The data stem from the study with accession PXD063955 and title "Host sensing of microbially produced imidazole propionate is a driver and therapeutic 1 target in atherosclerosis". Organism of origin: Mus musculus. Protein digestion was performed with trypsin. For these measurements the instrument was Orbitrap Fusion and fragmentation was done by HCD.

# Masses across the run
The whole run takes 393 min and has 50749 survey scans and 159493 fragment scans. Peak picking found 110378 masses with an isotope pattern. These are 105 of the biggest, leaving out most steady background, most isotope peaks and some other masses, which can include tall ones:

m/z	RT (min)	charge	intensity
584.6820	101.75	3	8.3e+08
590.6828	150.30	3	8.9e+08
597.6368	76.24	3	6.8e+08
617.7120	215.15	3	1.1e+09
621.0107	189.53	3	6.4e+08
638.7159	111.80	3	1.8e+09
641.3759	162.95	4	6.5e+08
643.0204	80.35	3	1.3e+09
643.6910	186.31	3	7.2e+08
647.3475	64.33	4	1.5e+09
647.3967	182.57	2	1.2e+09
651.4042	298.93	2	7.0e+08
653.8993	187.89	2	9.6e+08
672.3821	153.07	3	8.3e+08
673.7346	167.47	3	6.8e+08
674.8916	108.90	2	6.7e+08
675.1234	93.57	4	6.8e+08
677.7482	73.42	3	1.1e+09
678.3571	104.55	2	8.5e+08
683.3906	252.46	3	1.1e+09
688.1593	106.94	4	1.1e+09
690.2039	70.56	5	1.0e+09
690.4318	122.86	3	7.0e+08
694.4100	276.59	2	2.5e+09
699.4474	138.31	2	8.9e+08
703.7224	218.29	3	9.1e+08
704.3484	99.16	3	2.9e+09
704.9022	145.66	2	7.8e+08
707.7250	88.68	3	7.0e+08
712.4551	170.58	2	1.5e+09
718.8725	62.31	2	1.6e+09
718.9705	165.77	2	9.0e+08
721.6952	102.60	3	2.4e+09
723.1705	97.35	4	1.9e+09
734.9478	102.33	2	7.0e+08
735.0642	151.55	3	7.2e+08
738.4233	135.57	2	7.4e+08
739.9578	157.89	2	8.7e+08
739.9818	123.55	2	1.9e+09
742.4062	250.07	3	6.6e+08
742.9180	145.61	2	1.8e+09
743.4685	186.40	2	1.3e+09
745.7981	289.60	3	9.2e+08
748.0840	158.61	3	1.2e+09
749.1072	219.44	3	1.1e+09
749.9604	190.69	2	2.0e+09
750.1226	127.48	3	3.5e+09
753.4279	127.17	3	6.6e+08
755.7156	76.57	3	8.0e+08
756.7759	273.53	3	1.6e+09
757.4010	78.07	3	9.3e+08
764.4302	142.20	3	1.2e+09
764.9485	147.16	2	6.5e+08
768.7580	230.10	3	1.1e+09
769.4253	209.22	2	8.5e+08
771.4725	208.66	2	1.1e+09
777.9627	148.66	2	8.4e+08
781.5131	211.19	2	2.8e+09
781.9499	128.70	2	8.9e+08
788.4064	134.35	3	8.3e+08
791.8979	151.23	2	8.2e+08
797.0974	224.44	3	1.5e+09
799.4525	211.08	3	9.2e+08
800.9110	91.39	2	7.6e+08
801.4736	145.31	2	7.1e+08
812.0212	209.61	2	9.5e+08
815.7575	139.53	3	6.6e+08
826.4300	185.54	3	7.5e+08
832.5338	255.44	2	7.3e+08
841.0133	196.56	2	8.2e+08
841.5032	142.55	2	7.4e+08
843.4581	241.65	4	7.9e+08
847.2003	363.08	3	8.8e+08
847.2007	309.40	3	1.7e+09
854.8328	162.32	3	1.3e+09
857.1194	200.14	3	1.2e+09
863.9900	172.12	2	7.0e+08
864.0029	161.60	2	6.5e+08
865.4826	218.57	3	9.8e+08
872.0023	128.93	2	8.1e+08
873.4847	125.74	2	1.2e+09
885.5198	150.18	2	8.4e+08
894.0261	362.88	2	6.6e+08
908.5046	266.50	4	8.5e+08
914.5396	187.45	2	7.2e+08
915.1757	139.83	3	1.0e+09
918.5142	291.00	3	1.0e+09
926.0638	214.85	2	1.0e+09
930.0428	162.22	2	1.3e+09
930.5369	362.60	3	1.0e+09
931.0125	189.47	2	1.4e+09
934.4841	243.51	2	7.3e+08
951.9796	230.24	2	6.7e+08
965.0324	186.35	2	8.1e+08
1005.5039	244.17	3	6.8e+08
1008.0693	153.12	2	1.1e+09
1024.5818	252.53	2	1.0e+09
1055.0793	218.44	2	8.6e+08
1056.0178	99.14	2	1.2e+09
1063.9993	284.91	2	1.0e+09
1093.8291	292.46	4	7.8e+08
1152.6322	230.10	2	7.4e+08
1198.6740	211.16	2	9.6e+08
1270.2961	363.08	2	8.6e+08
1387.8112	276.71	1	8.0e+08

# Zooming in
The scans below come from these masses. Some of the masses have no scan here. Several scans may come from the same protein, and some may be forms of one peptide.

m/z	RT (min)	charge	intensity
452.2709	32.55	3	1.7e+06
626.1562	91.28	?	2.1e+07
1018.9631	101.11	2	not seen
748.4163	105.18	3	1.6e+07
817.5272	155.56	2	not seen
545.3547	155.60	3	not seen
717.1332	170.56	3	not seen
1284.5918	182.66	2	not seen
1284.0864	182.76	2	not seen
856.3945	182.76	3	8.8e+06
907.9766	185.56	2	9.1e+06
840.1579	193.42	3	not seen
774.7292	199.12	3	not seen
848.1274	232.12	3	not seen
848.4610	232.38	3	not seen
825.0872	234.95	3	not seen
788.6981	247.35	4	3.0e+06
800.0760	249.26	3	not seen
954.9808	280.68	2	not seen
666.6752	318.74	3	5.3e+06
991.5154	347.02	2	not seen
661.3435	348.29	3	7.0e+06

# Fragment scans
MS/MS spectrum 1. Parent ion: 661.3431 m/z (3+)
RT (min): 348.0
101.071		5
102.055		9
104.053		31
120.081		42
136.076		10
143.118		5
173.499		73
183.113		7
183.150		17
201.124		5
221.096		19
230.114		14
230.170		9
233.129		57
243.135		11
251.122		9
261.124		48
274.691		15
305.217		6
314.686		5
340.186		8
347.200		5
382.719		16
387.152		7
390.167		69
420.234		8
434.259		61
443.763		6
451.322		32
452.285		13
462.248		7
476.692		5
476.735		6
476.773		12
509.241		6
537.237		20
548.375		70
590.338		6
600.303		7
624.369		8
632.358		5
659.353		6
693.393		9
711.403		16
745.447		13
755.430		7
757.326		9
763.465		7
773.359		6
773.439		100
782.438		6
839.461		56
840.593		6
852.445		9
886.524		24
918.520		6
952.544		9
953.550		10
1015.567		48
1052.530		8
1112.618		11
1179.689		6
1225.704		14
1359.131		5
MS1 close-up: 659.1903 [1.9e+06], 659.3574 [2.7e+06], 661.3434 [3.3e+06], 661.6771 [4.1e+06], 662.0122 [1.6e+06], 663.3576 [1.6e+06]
Assignments:
y2 221.096
y6 757.326
b1 434.259
b4 773.439
b5 886.524
b6 1015.567
b7 1112.618
b8 1225.704
b4-H2O 755.430
a3 632.358
a4 745.447
int. PEL 340.186
int. PYE 390.167
int. PYEF 537.237
int. PIPYE 600.303
imm. E 102.055
imm. M 104.053
imm. F 120.081
imm. Y 136.076
whole tag 305.217
Interpretation: (tmtpro)-EPELLEPIPYEFMA, very strong
From: Large ribosomal subunit protein eL21 (Rpl21, O09167)

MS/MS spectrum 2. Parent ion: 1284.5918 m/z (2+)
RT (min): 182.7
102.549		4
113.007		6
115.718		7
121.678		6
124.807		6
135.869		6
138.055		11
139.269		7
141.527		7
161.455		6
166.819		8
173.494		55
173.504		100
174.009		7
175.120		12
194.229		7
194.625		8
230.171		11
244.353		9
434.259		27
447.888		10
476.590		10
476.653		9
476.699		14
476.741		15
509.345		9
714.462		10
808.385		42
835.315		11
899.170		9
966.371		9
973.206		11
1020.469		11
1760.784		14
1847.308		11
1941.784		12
Assignments:
y1 175.120
y6 835.315
y7 966.371
b1 434.259
b4 808.385
b6 1020.469
Interpretation: (tmtpro)-EVC(cam)DPDIGGQILMC(cam)PQC(cam)DR selected as M+1, moderate or (tmtpro)-EVC(cam)DPDIGGQ(deam)ILMC(cam)PQC(cam)DR, very weak
From: Anoctamin-6 (Ano6, Q6P9J9)

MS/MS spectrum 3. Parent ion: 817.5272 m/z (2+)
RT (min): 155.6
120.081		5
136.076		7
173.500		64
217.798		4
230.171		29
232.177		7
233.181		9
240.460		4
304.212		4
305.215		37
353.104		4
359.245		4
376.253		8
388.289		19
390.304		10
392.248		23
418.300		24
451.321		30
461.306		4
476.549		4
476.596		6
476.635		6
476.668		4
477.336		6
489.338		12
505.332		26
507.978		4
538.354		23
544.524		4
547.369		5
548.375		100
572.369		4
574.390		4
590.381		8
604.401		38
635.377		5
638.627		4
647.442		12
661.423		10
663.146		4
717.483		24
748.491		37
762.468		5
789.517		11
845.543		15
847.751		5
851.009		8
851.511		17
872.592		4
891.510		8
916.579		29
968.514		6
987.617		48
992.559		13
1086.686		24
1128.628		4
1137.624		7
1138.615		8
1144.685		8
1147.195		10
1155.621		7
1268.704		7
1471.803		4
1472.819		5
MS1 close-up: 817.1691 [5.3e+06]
Assignments:
y1 451.321
y2 548.375
y3 647.442
y5 789.517
b1 392.248
b2 505.332
b3 604.401
b4 717.483
b5 845.543
b6 916.579
b7 987.617
b8 1086.686
a2 477.336
whole tag 305.215
Interpretation: (tmtpro)-SIVLQAAVPK(tmtpro), very strong
From: ADP-ribosylation factor-binding protein GGA3 (Gga3, Q8BMI3)
Probable second peptide in the scan: (tmtpro)-LATATETYIK(tmtpro)PISK(tmtpro) (3+, m/z 816.84): b2 489.338, y2 538.354, b3 590.381, b4 661.423, y4 748.491, b5 762.468, b6 891.510, b7 992.559, b8 1155.621, b9 1268.704

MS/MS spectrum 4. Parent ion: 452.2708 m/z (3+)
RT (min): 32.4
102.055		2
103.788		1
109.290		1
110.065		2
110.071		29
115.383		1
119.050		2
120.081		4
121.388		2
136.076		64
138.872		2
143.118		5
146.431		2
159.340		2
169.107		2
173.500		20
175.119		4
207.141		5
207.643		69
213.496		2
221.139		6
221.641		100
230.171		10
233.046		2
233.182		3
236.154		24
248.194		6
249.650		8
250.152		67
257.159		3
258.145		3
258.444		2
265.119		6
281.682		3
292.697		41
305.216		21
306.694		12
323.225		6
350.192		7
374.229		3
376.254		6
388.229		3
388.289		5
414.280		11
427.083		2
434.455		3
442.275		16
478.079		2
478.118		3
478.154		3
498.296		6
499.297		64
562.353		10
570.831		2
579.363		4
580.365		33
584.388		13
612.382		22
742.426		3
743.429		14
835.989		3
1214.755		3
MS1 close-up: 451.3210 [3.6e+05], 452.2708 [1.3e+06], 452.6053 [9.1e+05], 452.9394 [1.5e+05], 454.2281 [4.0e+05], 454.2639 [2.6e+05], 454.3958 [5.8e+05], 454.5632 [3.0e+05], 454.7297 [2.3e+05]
Assignments:
y1 175.119
y4++ 257.159
y5 612.382
y5++ 306.694
b1 442.275
b1++ 221.641
b4 743.429
a1 414.280
imm. H 110.071
whole tag 305.216
Interpretation: (tmtpro)-HMLGVQIPR, moderate
From: Sulfate anion transporter 1 (Slc26a1, P58735), if the peptide is right

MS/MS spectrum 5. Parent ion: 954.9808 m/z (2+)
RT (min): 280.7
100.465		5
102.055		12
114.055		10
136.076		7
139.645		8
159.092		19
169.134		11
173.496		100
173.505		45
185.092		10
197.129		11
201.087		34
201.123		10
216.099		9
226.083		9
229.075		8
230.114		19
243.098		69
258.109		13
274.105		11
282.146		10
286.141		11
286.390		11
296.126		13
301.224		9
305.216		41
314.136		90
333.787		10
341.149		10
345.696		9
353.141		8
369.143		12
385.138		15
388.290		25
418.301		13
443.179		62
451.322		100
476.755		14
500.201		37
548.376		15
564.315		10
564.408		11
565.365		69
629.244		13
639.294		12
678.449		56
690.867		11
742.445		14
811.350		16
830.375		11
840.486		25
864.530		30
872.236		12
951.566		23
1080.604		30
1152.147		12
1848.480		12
Assignments:
y1 451.322
y2 565.365
y3 678.449
y4 864.530
y5 951.566
y6 1080.604
b1 114.055
b2 243.098
b3 314.136
b4 443.179
b5 500.201
b6 629.244
b3-H2O 296.126
b8-H2O 811.350
a3 286.141
int. EA 201.087
int. SL 201.123
int. AEG 258.109
int. GES 274.105
imm. E 102.055
imm. W 159.092
whole tag 305.216
Interpretation: (ac)-AEAEGESLESWLNK(tmtpro), very strong
From: ADP-ribosylation factor-binding protein GGA3 (Gga3, Q8BMI3)

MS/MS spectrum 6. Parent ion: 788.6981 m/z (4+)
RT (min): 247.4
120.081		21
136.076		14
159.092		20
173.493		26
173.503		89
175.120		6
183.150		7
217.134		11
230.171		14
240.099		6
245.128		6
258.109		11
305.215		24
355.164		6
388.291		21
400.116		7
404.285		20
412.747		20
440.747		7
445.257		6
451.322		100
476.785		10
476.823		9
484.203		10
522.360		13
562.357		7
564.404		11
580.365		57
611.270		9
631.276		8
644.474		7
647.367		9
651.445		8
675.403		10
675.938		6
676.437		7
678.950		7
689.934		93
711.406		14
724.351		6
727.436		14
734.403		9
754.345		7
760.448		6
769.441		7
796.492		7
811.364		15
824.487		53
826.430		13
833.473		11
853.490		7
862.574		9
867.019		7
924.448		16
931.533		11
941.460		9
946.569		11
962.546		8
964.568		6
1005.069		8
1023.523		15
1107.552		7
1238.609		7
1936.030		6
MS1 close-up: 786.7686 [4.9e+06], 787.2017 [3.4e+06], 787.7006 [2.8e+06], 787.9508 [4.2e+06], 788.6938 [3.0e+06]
Assignments:
y1 451.322
y2 580.365
y3 727.436
y4 824.487
y4++ 412.747
b1 404.285
b3 647.367
b4 734.403
b5 833.473
b7++ 689.934
b10++ 867.019
b11++ 931.533
b12++ 1005.069
y2-H2O 562.357
int. PF-CO 217.134
int. EQ-H2O 240.099
int. PF 245.128
int. EQ 258.109
int. PEQ 355.164
int. PEQE 484.203
int. PEQEF 631.276
imm. F 120.081
whole tag 305.215
Interpretation: (tmtpro)-VNESVIK(tmtpro)PEQEFFTAPFEK(tmtpro), strong
From: Anoctamin-6 (Ano6, Q6P9J9)

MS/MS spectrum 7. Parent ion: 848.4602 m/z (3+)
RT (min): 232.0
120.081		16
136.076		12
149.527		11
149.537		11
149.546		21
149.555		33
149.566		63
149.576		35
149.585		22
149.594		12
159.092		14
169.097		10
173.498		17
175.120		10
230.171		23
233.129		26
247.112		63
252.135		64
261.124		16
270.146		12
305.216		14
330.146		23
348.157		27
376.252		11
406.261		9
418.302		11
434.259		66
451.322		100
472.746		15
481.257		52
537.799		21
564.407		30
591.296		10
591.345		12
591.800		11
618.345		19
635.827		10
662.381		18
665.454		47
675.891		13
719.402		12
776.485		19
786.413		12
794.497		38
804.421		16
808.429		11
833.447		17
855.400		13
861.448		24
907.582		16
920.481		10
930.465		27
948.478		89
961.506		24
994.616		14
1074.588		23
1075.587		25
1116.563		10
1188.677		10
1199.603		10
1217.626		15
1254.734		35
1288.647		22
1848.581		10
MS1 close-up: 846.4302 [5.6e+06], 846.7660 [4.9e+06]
Assignments:
y1 451.322
y2 564.407
y3 665.454
y4 794.497
y5 907.582
y6 994.616
y8 1254.734
b1 434.259
b3 618.345
b4 804.421
b5 861.448
b6 948.478
b8 1116.563
b9 1217.626
b10 1288.647
y4-H2O 776.485
b4-H2O 786.413
b6-H2O 930.465
b9-H2O 1199.603
a1 406.261
a5 833.447
a6 920.481
int. PA 169.097
int. PY-CO 233.129
int. PAT-H2O 252.135
int. PY 261.124
int. PAT 270.146
int. PYS-H2O 330.146
int. PYS 348.157
imm. Y 136.076
imm. W 159.092
whole tag 305.216
Interpretation: (tmtpro)-EPSWGSPATAPYSLETLK(tmtpro) selected as M+1, very strong
From: Solute carrier family 4 (anion exchanger), member 1, adaptor protein (Slc4a1ap, E9PX68)

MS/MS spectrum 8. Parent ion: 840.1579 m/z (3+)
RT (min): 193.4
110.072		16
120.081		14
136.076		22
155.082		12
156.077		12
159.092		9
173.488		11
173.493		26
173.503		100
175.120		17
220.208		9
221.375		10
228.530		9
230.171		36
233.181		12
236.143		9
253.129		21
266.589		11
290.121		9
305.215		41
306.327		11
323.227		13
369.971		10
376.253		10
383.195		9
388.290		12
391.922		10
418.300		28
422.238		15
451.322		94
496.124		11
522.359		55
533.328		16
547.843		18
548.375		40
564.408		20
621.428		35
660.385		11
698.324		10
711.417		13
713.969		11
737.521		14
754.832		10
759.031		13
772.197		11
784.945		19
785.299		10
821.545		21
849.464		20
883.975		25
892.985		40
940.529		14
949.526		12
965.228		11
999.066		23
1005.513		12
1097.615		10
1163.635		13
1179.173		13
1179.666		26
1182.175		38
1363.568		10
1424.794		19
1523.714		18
Assignments:
y1 451.322
y2 522.359
y3 621.428
y5 821.545
y10 1424.794
b1 418.300
b2 533.328
b4++ 547.843
b7++ 711.417
b8++ 784.945
b9++ 849.464
b10++ 892.985
b11++ 949.526
b12++ 999.066
b10-H2O++ 883.975
b11-H2O++ 940.529
imm. F 120.081
whole tag 305.215
Interpretation: (tmtpro)-LDEK(tmtpro)PETFESLVAK(tmtpro), very strong
From: Solute carrier family 4 (anion exchanger), member 1, adaptor protein (Slc4a1ap, E9PX68)

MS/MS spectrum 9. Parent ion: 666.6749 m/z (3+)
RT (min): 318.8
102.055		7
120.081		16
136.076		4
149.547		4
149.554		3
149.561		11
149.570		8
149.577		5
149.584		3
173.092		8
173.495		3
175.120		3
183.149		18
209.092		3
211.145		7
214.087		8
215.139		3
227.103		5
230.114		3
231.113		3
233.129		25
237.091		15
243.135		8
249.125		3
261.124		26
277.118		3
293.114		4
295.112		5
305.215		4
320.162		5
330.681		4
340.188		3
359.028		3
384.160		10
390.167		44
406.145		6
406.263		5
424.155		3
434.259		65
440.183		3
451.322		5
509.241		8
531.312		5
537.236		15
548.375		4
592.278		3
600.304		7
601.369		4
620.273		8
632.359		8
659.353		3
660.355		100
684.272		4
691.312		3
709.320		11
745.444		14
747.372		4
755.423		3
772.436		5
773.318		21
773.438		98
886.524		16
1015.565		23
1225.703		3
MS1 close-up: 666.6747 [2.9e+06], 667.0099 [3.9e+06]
Against scan 1, the neutral mass is about 16.00 Da heavier. Shared peaks include that scan's b1, b4, b5, b6 and b8. Moved by the same mass: that scan's y2 to 237.091, y6 to 773.318.
Assignments:
y2 237.091
y3 384.160
y6 773.318
b1 434.259
b2 531.312
b3 660.355
b4 773.438
b5 886.524
b6 1015.565
b8 1225.703
y2-CH4SO 173.092
y3-CH4SO 320.162
y6-CH4SO 709.320
b4-H2O 755.423
a1 406.263
a3 632.359
a4 745.444
int. PI-CO 183.149
int. PE-H2O 209.092
int. PI 211.145
int. EL-CO 215.139
int. PE 227.103
int. PY-CO 233.129
int. EL 243.135
int. EF-CO 249.125
int. PY 261.124
int. EF 277.118
int. YE 293.114
int. FM(ox) 295.112
int. PEL 340.188
int. PYE 390.167
int. EFM(ox)-H2O 406.145
int. EFM(ox) 424.155
int. YEF 440.183
int. PYEF 537.236
int. PIPYE 600.304
int. PYEFM(ox) 684.272
int. PIPYEF 747.372
imm. E 102.055
imm. F 120.081
imm. Y 136.076
whole tag 305.215
Interpretation: (tmtpro)-EPELLEPIPYEFM(ox)A, very strong
From: Large ribosomal subunit protein eL21 (Rpl21, O09167)

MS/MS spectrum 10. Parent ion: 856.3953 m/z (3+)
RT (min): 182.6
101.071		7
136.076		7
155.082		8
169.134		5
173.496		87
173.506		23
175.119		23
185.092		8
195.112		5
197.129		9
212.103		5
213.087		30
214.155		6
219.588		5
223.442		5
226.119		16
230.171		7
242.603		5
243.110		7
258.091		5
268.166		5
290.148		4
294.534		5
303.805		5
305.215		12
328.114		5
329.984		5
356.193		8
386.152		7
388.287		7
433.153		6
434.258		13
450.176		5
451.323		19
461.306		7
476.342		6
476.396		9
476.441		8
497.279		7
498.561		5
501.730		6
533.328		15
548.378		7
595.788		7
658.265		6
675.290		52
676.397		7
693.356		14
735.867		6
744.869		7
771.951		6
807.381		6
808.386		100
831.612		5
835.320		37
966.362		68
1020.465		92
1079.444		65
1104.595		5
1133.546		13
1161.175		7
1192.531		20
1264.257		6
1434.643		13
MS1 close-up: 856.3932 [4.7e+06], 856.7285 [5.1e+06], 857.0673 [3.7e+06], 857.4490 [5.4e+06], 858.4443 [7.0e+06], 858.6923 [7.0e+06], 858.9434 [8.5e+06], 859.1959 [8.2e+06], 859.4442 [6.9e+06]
Assignments:
y1 175.119
y2 290.148
y3 450.176
y5 675.290
y6 835.320
y7 966.362
y8 1079.444
y9 1192.531
y12 1434.643
b1 434.258
b2 533.328
b3 693.356
b4 808.386
b6 1020.465
b7 1133.546
y3-NH3 433.153
y5-NH3 658.265
int. DP-CO 185.092
int. DP 213.087
int. PQ 226.119
int. GGQ 243.110
int. C(cam)P 258.091
int. DPD 328.114
int. IGGQ 356.193
int. C(cam)PQ 386.152
imm. Q 101.071
whole tag 305.215
Interpretation: (tmtpro)-EVC(cam)DPDIGGQILMC(cam)PQC(cam)DR, very strong
From: Anoctamin-6 (Ano6, Q6P9J9)

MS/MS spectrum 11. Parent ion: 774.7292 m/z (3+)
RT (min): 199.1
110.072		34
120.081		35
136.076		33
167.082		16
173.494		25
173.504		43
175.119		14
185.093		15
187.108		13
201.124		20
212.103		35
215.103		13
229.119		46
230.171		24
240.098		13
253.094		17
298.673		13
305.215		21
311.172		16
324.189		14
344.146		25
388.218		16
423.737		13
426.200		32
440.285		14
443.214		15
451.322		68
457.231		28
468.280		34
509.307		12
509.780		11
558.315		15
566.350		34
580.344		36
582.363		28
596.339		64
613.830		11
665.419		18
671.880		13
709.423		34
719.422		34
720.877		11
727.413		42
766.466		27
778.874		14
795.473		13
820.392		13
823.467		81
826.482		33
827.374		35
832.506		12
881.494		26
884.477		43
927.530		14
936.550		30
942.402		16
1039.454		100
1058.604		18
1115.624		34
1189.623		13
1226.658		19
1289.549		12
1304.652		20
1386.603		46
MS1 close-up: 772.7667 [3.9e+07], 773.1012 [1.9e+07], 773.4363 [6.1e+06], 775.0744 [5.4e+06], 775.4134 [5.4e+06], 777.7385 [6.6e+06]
Assignments:
y1 451.322
y2 566.350
y3 665.419
y4 766.466
y5 881.494
y6++ 509.780
b2 509.307
b3 580.344
b4 727.413
b5 826.482
b6 927.530
b8 1189.623
b9 1304.652
b11++ 778.874
b12-H2O++ 820.392
imm. H 110.072
imm. F 120.081
whole tag 305.215
Interpretation: (tmtpro)-GFAFVTFDDHDTVDK(tmtpro), strong
From: Heterogeneous nuclear ribonucleoprotein A3 (Hnrnpa3, Q8BG05)
Probable second peptide in the scan: (tmtpro)-YQLNLPSYPDTEC(cam)VYR (3+, m/z 774.72): y1 175.119, b2 596.339, b3 709.423, b4 823.467, y6 827.374, b5 936.550, y7 942.402, y8 1039.454, y10 1289.549, y11 1386.603

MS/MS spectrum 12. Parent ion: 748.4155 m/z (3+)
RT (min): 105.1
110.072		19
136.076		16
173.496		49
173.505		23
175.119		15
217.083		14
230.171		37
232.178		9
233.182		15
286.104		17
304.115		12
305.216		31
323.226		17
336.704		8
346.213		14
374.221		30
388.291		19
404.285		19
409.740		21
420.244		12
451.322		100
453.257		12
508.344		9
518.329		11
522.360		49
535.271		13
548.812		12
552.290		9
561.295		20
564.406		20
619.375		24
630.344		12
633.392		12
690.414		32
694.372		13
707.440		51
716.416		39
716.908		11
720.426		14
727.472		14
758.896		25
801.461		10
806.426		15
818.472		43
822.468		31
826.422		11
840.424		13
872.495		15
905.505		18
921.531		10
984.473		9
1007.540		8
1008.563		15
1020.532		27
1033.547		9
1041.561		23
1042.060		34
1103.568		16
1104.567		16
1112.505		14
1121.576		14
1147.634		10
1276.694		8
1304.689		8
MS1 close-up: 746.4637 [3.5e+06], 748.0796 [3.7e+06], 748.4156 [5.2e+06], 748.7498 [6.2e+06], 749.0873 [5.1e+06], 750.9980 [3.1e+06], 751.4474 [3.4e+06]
Assignments:
y1 451.322
y2 564.406
y3 727.472
y6 1147.634
y7 1276.694
b1 420.244
b2 535.271
b4++ 548.812
b5++ 630.344
b6++ 694.372
b7++ 758.896
b8++ 840.424
imm. Y 136.076
whole tag 305.216
Interpretation: (tmtpro)-DDK(tmtpro)EYQEYLK(tmtpro), very strong
From: RNA guanine-N7 methyltransferase activating subunit (Ramac, Q9CQY2)

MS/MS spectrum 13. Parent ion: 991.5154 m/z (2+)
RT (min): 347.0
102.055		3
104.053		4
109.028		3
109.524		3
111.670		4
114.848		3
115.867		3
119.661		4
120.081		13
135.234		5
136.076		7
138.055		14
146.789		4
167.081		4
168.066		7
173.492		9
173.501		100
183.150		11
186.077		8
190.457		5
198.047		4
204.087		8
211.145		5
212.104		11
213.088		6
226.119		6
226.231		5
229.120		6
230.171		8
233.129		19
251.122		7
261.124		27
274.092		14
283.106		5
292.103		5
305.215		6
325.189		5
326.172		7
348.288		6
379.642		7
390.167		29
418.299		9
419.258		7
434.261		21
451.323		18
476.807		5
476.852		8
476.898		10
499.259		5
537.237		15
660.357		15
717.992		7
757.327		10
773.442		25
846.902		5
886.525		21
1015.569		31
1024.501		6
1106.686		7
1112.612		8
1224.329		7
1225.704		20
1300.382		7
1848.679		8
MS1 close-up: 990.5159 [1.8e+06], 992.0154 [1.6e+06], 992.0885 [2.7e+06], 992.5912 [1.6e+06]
The same neutral mass as scan 1, at another charge. The peaks in common include scan 1's b1, b4, b5, b6, b7, b8 and y6.
Assignments:
y6 757.327
b1 434.261
b3 660.357
b4 773.442
b5 886.525
b6 1015.569
b7 1112.612
b8 1225.704
int. PYE 390.167
int. PYEF 537.237
imm. E 102.055
imm. M 104.053
imm. F 120.081
imm. Y 136.076
whole tag 305.215
Interpretation: (tmtpro)-EPELLEPIPYEFMA, very strong
From: Large ribosomal subunit protein eL21 (Rpl21, O09167)

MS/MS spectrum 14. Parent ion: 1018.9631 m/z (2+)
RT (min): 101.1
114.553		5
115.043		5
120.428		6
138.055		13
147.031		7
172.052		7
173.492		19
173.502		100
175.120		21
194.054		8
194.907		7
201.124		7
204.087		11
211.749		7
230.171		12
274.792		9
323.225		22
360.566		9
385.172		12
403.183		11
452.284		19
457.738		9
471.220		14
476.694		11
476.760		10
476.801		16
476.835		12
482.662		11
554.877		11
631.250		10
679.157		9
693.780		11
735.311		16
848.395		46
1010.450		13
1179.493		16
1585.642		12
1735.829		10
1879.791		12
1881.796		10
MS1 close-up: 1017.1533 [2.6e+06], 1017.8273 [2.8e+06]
Assignments:
y1 175.120
y6 735.311
y7 848.395
y10 1179.493
y13 1585.642
b1 452.284
y4-NH3 471.220
y5-NH3 631.250
precursor-NH3++ 1010.450
Interpretation: (tmtpro)-FNYESEDISC(cam)PSER, strong
From: Anoctamin-6 (Ano6, Q6P9J9)

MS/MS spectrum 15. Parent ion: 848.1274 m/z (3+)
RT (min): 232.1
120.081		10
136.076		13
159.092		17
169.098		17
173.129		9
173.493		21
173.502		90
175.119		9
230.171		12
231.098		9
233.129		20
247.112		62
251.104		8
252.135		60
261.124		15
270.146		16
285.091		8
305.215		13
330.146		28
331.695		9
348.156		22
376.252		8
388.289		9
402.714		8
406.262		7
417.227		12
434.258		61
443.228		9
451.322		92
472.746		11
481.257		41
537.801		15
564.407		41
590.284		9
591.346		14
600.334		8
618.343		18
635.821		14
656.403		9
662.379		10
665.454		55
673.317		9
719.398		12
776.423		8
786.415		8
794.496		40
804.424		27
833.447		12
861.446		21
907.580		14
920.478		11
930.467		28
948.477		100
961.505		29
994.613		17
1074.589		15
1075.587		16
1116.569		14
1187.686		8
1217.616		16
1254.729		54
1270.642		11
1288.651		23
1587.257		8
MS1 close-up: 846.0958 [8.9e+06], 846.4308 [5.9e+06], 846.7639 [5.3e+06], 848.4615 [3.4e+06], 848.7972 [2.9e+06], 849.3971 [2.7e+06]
Assignments:
y1 451.322
y2 564.407
y3 665.454
y4 794.496
y5 907.580
y6 994.613
y8 1254.729
b1 434.258
b3 618.343
b4 804.424
b5 861.446
b6 948.477
b8 1116.569
b9 1217.616
b10 1288.651
b3-H2O 600.334
b4-H2O 786.415
b6-H2O 930.467
b10-H2O 1270.642
a1 406.262
a5 833.447
a6 920.478
int. PA 169.098
int. ET 231.098
int. PY-CO 233.129
int. YS 251.104
int. PAT-H2O 252.135
int. PY 261.124
int. PAT 270.146
int. PYS-H2O 330.146
int. PYS 348.156
int. PYSLE 590.284
imm. Y 136.076
imm. W 159.092
whole tag 305.215
Interpretation: (tmtpro)-EPSWGSPATAPYSLETLK(tmtpro), very strong
From: Solute carrier family 4 (anion exchanger), member 1, adaptor protein (Slc4a1ap, E9PX68)

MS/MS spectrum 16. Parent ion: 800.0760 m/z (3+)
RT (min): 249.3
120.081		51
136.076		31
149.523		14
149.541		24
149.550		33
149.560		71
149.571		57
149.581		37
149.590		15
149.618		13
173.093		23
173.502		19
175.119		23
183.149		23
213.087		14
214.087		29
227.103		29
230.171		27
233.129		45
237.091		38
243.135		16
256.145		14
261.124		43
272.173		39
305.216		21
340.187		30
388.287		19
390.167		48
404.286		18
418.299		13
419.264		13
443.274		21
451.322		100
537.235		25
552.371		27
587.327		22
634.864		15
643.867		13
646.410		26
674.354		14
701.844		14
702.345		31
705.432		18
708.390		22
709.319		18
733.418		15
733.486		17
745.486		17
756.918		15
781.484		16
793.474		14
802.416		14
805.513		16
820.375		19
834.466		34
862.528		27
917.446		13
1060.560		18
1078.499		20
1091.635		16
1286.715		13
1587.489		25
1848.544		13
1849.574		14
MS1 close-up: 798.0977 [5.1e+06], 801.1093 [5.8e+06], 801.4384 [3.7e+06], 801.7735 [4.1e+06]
Relative to scan 9, the neutral mass is about 400.20 Da heavier. Recurring here: scan 9's y2. Shifted by that mass: scan 9's b1 to 834.466 (b5 here), b3 to 1060.560 (b7 here), b5 to 1286.715 (b9 here).
Assignments:
y2 237.091
b4 705.432
b5 834.466
b7 1060.560
b8++ 587.327
b9 1286.715
b9++ 643.867
b10++ 708.390
b11++ 756.918
y2-CH4SO 173.093
y6-CH4SO 709.319
b9-H2O++ 634.864
imm. F 120.081
imm. Y 136.076
whole tag 305.216
Interpretation: TNGK(tmtpro)EPELLEPIPYEFM(ox)A, moderate
From: Large ribosomal subunit protein eL21 (Rpl21, O09167), if the peptide is right

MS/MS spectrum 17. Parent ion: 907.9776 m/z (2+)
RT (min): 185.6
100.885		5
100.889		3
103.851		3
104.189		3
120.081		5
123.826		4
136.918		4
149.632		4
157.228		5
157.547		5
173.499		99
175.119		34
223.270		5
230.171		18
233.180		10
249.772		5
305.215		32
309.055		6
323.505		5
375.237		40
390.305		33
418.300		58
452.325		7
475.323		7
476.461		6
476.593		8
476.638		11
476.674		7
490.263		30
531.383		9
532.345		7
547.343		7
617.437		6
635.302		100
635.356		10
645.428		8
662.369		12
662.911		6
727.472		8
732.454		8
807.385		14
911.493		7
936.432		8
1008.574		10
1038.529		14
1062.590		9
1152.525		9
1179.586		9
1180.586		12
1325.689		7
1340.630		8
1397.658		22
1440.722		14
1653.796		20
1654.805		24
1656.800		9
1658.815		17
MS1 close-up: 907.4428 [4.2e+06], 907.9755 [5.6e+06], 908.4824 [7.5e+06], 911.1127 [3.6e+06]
Assignments:
y1 175.119
y3 375.237
y4 490.263
y7 807.385
y8 936.432
y12 1340.630
y13 1397.658
b1 418.300
b2 475.323
b3 532.345
b4 645.428
b5 732.454
b7 1008.574
b10 1325.689
b11 1440.722
y10-H2O 1152.525
a1 390.305
a4 617.437
imm. F 120.081
whole tag 305.215
Interpretation: (tmtpro)-IGGLSFETTDDSLR, very strong
From: Heterogeneous nuclear ribonucleoprotein A3 (Hnrnpa3, Q8BG05)

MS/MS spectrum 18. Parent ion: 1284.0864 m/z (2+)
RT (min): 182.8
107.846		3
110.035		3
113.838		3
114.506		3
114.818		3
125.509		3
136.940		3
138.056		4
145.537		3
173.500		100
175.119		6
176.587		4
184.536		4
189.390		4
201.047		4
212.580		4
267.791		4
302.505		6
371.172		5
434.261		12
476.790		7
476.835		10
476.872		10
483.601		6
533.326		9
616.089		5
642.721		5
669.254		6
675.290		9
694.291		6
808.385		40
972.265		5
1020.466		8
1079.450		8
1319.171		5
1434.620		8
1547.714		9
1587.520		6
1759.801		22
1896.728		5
The same neutral mass as scan 10, in a different charge state and at about the same time. Recurring here: that scan's b1, b2, b4, b6, y1, y5, y8 and y12.
Assignments:
y1 175.119
y5 675.290
y8 1079.450
y12 1434.620
y13 1547.714
y15 1759.801
b1 434.261
b2 533.326
b4 808.385
b6 1020.466
Interpretation: (tmtpro)-EVC(cam)DPDIGGQILMC(cam)PQC(cam)DR, strong
From: Anoctamin-6 (Ano6, Q6P9J9)

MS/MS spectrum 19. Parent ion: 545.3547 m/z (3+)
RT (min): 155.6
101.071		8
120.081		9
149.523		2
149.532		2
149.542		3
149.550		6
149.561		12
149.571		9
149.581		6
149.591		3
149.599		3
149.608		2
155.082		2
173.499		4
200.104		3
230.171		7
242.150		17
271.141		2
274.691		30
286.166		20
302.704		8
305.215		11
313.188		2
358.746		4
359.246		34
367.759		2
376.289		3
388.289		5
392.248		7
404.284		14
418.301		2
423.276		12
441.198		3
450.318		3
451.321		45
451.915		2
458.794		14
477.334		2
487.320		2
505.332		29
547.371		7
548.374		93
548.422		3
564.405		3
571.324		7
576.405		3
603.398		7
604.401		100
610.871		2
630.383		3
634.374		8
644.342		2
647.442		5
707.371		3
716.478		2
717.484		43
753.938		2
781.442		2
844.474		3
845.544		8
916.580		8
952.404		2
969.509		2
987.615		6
Same neutral mass as scan 3, at another charge and at about the same time. Recurring here: that scan's b3, b4, b5, b6, b7, y1, y2 and y3.
Assignments:
y1 451.321
y2 548.374
y2++ 274.691
y3 647.442
b1 392.248
b2 505.332
b3 604.401
b4 717.484
b5 845.544
b6 916.580
b7 987.615
b2-H2O 487.320
a2 477.334
a3 576.405
int. QA 200.104
int. LQ 242.150
int. QAA 271.141
int. LQA 313.188
imm. Q 101.071
whole tag 305.215
Interpretation: (tmtpro)-SIVLQAAVPK(tmtpro), very strong
From: ADP-ribosylation factor-binding protein GGA3 (Gga3, Q8BMI3)

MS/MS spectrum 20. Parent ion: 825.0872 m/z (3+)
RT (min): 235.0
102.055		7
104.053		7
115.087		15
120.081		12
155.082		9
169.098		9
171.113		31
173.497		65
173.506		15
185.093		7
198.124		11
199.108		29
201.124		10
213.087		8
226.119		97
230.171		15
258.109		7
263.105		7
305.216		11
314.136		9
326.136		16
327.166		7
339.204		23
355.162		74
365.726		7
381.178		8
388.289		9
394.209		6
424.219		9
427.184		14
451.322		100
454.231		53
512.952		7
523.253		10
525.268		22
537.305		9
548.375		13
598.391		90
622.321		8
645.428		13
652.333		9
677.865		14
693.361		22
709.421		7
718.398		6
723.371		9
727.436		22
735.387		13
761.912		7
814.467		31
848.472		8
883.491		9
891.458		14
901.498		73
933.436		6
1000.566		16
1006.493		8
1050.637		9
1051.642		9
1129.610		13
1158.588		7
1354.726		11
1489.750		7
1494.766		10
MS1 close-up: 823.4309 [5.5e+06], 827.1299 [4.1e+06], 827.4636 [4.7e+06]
Assignments:
y1 451.322
y2 598.391
y3 727.436
y4 814.467
y5 901.498
y6 1000.566
y7 1129.610
y9 1354.726
y9++ 677.865
y11++ 761.912
b3 326.136
b4 427.184
y3-H2O 709.421
y5-H2O 883.491
b9-H2O 933.436
int. DPT 314.136
int. TPQ 327.166
int. PQL 339.204
int. PQE 355.162
int. PAPQ 394.209
int. PTPQ 424.219
int. PQLD 454.231
int. PAPQE 523.253
int. PQLDA 525.268
int. PTPQL 537.305
int. PQLDAP 622.321
int. PTPQLD 652.333
imm. E 102.055
imm. F 120.081
whole tag 305.216
Interpretation: (ac)-ADPTPQLDAPAPQEVSSEFK(tmtpro), very strong
From: Solute carrier family 4 (anion exchanger), member 1, adaptor protein (Slc4a1ap, E9PX68)

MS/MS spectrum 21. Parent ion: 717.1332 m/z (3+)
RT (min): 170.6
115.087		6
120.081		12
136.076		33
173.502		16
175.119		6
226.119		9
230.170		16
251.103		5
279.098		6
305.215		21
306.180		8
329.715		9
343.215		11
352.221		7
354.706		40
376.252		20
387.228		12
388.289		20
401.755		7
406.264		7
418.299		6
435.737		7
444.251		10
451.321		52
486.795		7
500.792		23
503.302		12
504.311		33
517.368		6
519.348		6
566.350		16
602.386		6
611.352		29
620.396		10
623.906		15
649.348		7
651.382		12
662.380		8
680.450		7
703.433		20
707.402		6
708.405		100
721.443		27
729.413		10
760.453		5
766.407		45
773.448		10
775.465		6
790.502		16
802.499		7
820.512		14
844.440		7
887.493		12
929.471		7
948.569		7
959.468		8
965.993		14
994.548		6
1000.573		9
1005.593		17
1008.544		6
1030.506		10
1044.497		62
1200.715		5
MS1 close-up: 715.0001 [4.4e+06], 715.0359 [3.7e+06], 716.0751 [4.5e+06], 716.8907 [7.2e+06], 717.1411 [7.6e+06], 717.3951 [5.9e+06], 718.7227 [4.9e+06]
Assignments:
y1 451.321
y4 790.502
y8 1200.715
b1 418.299
b2 517.368
b6++ 623.906
b7++ 680.450
whole tag 305.215
Interpretation: (tmtpro)-LVK(tmtpro)PAEIPELK(tmtpro), strong
From: Solute carrier family 4 (anion exchanger), member 1, adaptor protein (Slc4a1ap, E9PX68)
Probable second peptide in the scan: (tmtpro)-AQFDYDPQK(tmtpro)DNLIPC(cam)K(tmtpro) (4+, m/z 716.89): b2 504.311, y2 611.352, b3 651.382, y3 708.405, b4 766.407, b5 929.471, b6 1044.497

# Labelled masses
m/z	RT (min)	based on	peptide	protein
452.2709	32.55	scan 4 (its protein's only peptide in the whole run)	(tmtpro)-HMLGVQIPR (uncertain)	Slc26a1, if the peptide is right (rests on one peptide)
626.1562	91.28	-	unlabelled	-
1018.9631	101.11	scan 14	(tmtpro)-FNYESEDISC(cam)PSER	Ano6
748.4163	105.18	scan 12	(tmtpro)-DDK(tmtpro)EYQEYLK(tmtpro)	Ramac
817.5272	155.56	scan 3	(tmtpro)-SIVLQAAVPK(tmtpro)	Gga3
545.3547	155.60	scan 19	(tmtpro)-SIVLQAAVPK(tmtpro)	Gga3
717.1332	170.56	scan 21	(tmtpro)-LVK(tmtpro)PAEIPELK(tmtpro)	Slc4a1ap
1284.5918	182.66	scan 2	(tmtpro)-EVC(cam)DPDIGGQILMC(cam)PQC(cam)DR selected as M+1 (uncertain)	Ano6
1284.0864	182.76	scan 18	(tmtpro)-EVC(cam)DPDIGGQILMC(cam)PQC(cam)DR	Ano6
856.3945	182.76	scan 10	(tmtpro)-EVC(cam)DPDIGGQILMC(cam)PQC(cam)DR	Ano6
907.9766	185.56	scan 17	(tmtpro)-IGGLSFETTDDSLR	Hnrnpa3
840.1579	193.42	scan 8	(tmtpro)-LDEK(tmtpro)PETFESLVAK(tmtpro)	Slc4a1ap
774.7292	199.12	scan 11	(tmtpro)-GFAFVTFDDHDTVDK(tmtpro)	Hnrnpa3
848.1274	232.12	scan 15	(tmtpro)-EPSWGSPATAPYSLETLK(tmtpro)	Slc4a1ap
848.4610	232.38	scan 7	(tmtpro)-EPSWGSPATAPYSLETLK(tmtpro) selected as M+1	Slc4a1ap
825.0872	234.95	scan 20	(ac)-ADPTPQLDAPAPQEVSSEFK(tmtpro)	Slc4a1ap
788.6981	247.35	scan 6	(tmtpro)-VNESVIK(tmtpro)PEQEFFTAPFEK(tmtpro)	Ano6
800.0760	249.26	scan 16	TNGK(tmtpro)EPELLEPIPYEFM(ox)A (uncertain)	Rpl21, if the peptide is right
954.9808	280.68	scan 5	(ac)-AEAEGESLESWLNK(tmtpro)	Gga3
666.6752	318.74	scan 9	(tmtpro)-EPELLEPIPYEFM(ox)A	Rpl21
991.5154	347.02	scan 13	(tmtpro)-EPELLEPIPYEFMA	Rpl21
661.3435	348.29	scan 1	(tmtpro)-EPELLEPIPYEFMA	Rpl21

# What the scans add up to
- Scans 2, 6, 10, 14 and 18: 3 peptides of Anoctamin-6 (Ano6, Q6P9J9). These scans cover residues 171-189, 253-266 and 336-354 of its 911 residues.
- Scans 3, 5 and 19: 2 peptides of ADP-ribosylation factor-binding protein GGA3 (Gga3, Q8BMI3). These scans cover residues 2-15 and 636-645 of its 718 residues.
- Scans 7, 8, 15, 20 and 21: 4 peptides of Solute carrier family 4 (anion exchanger), member 1, adaptor protein (Slc4a1ap, E9PX68). These scans cover residues 2-21, 102-119, 438-451 and 523-533 of its 744 residues.
- Scans 11 and 17: 2 peptides of Heterogeneous nuclear ribonucleoprotein A3 (Hnrnpa3, Q8BG05). These scans cover residues 39-52 and 168-182 of its 379 residues.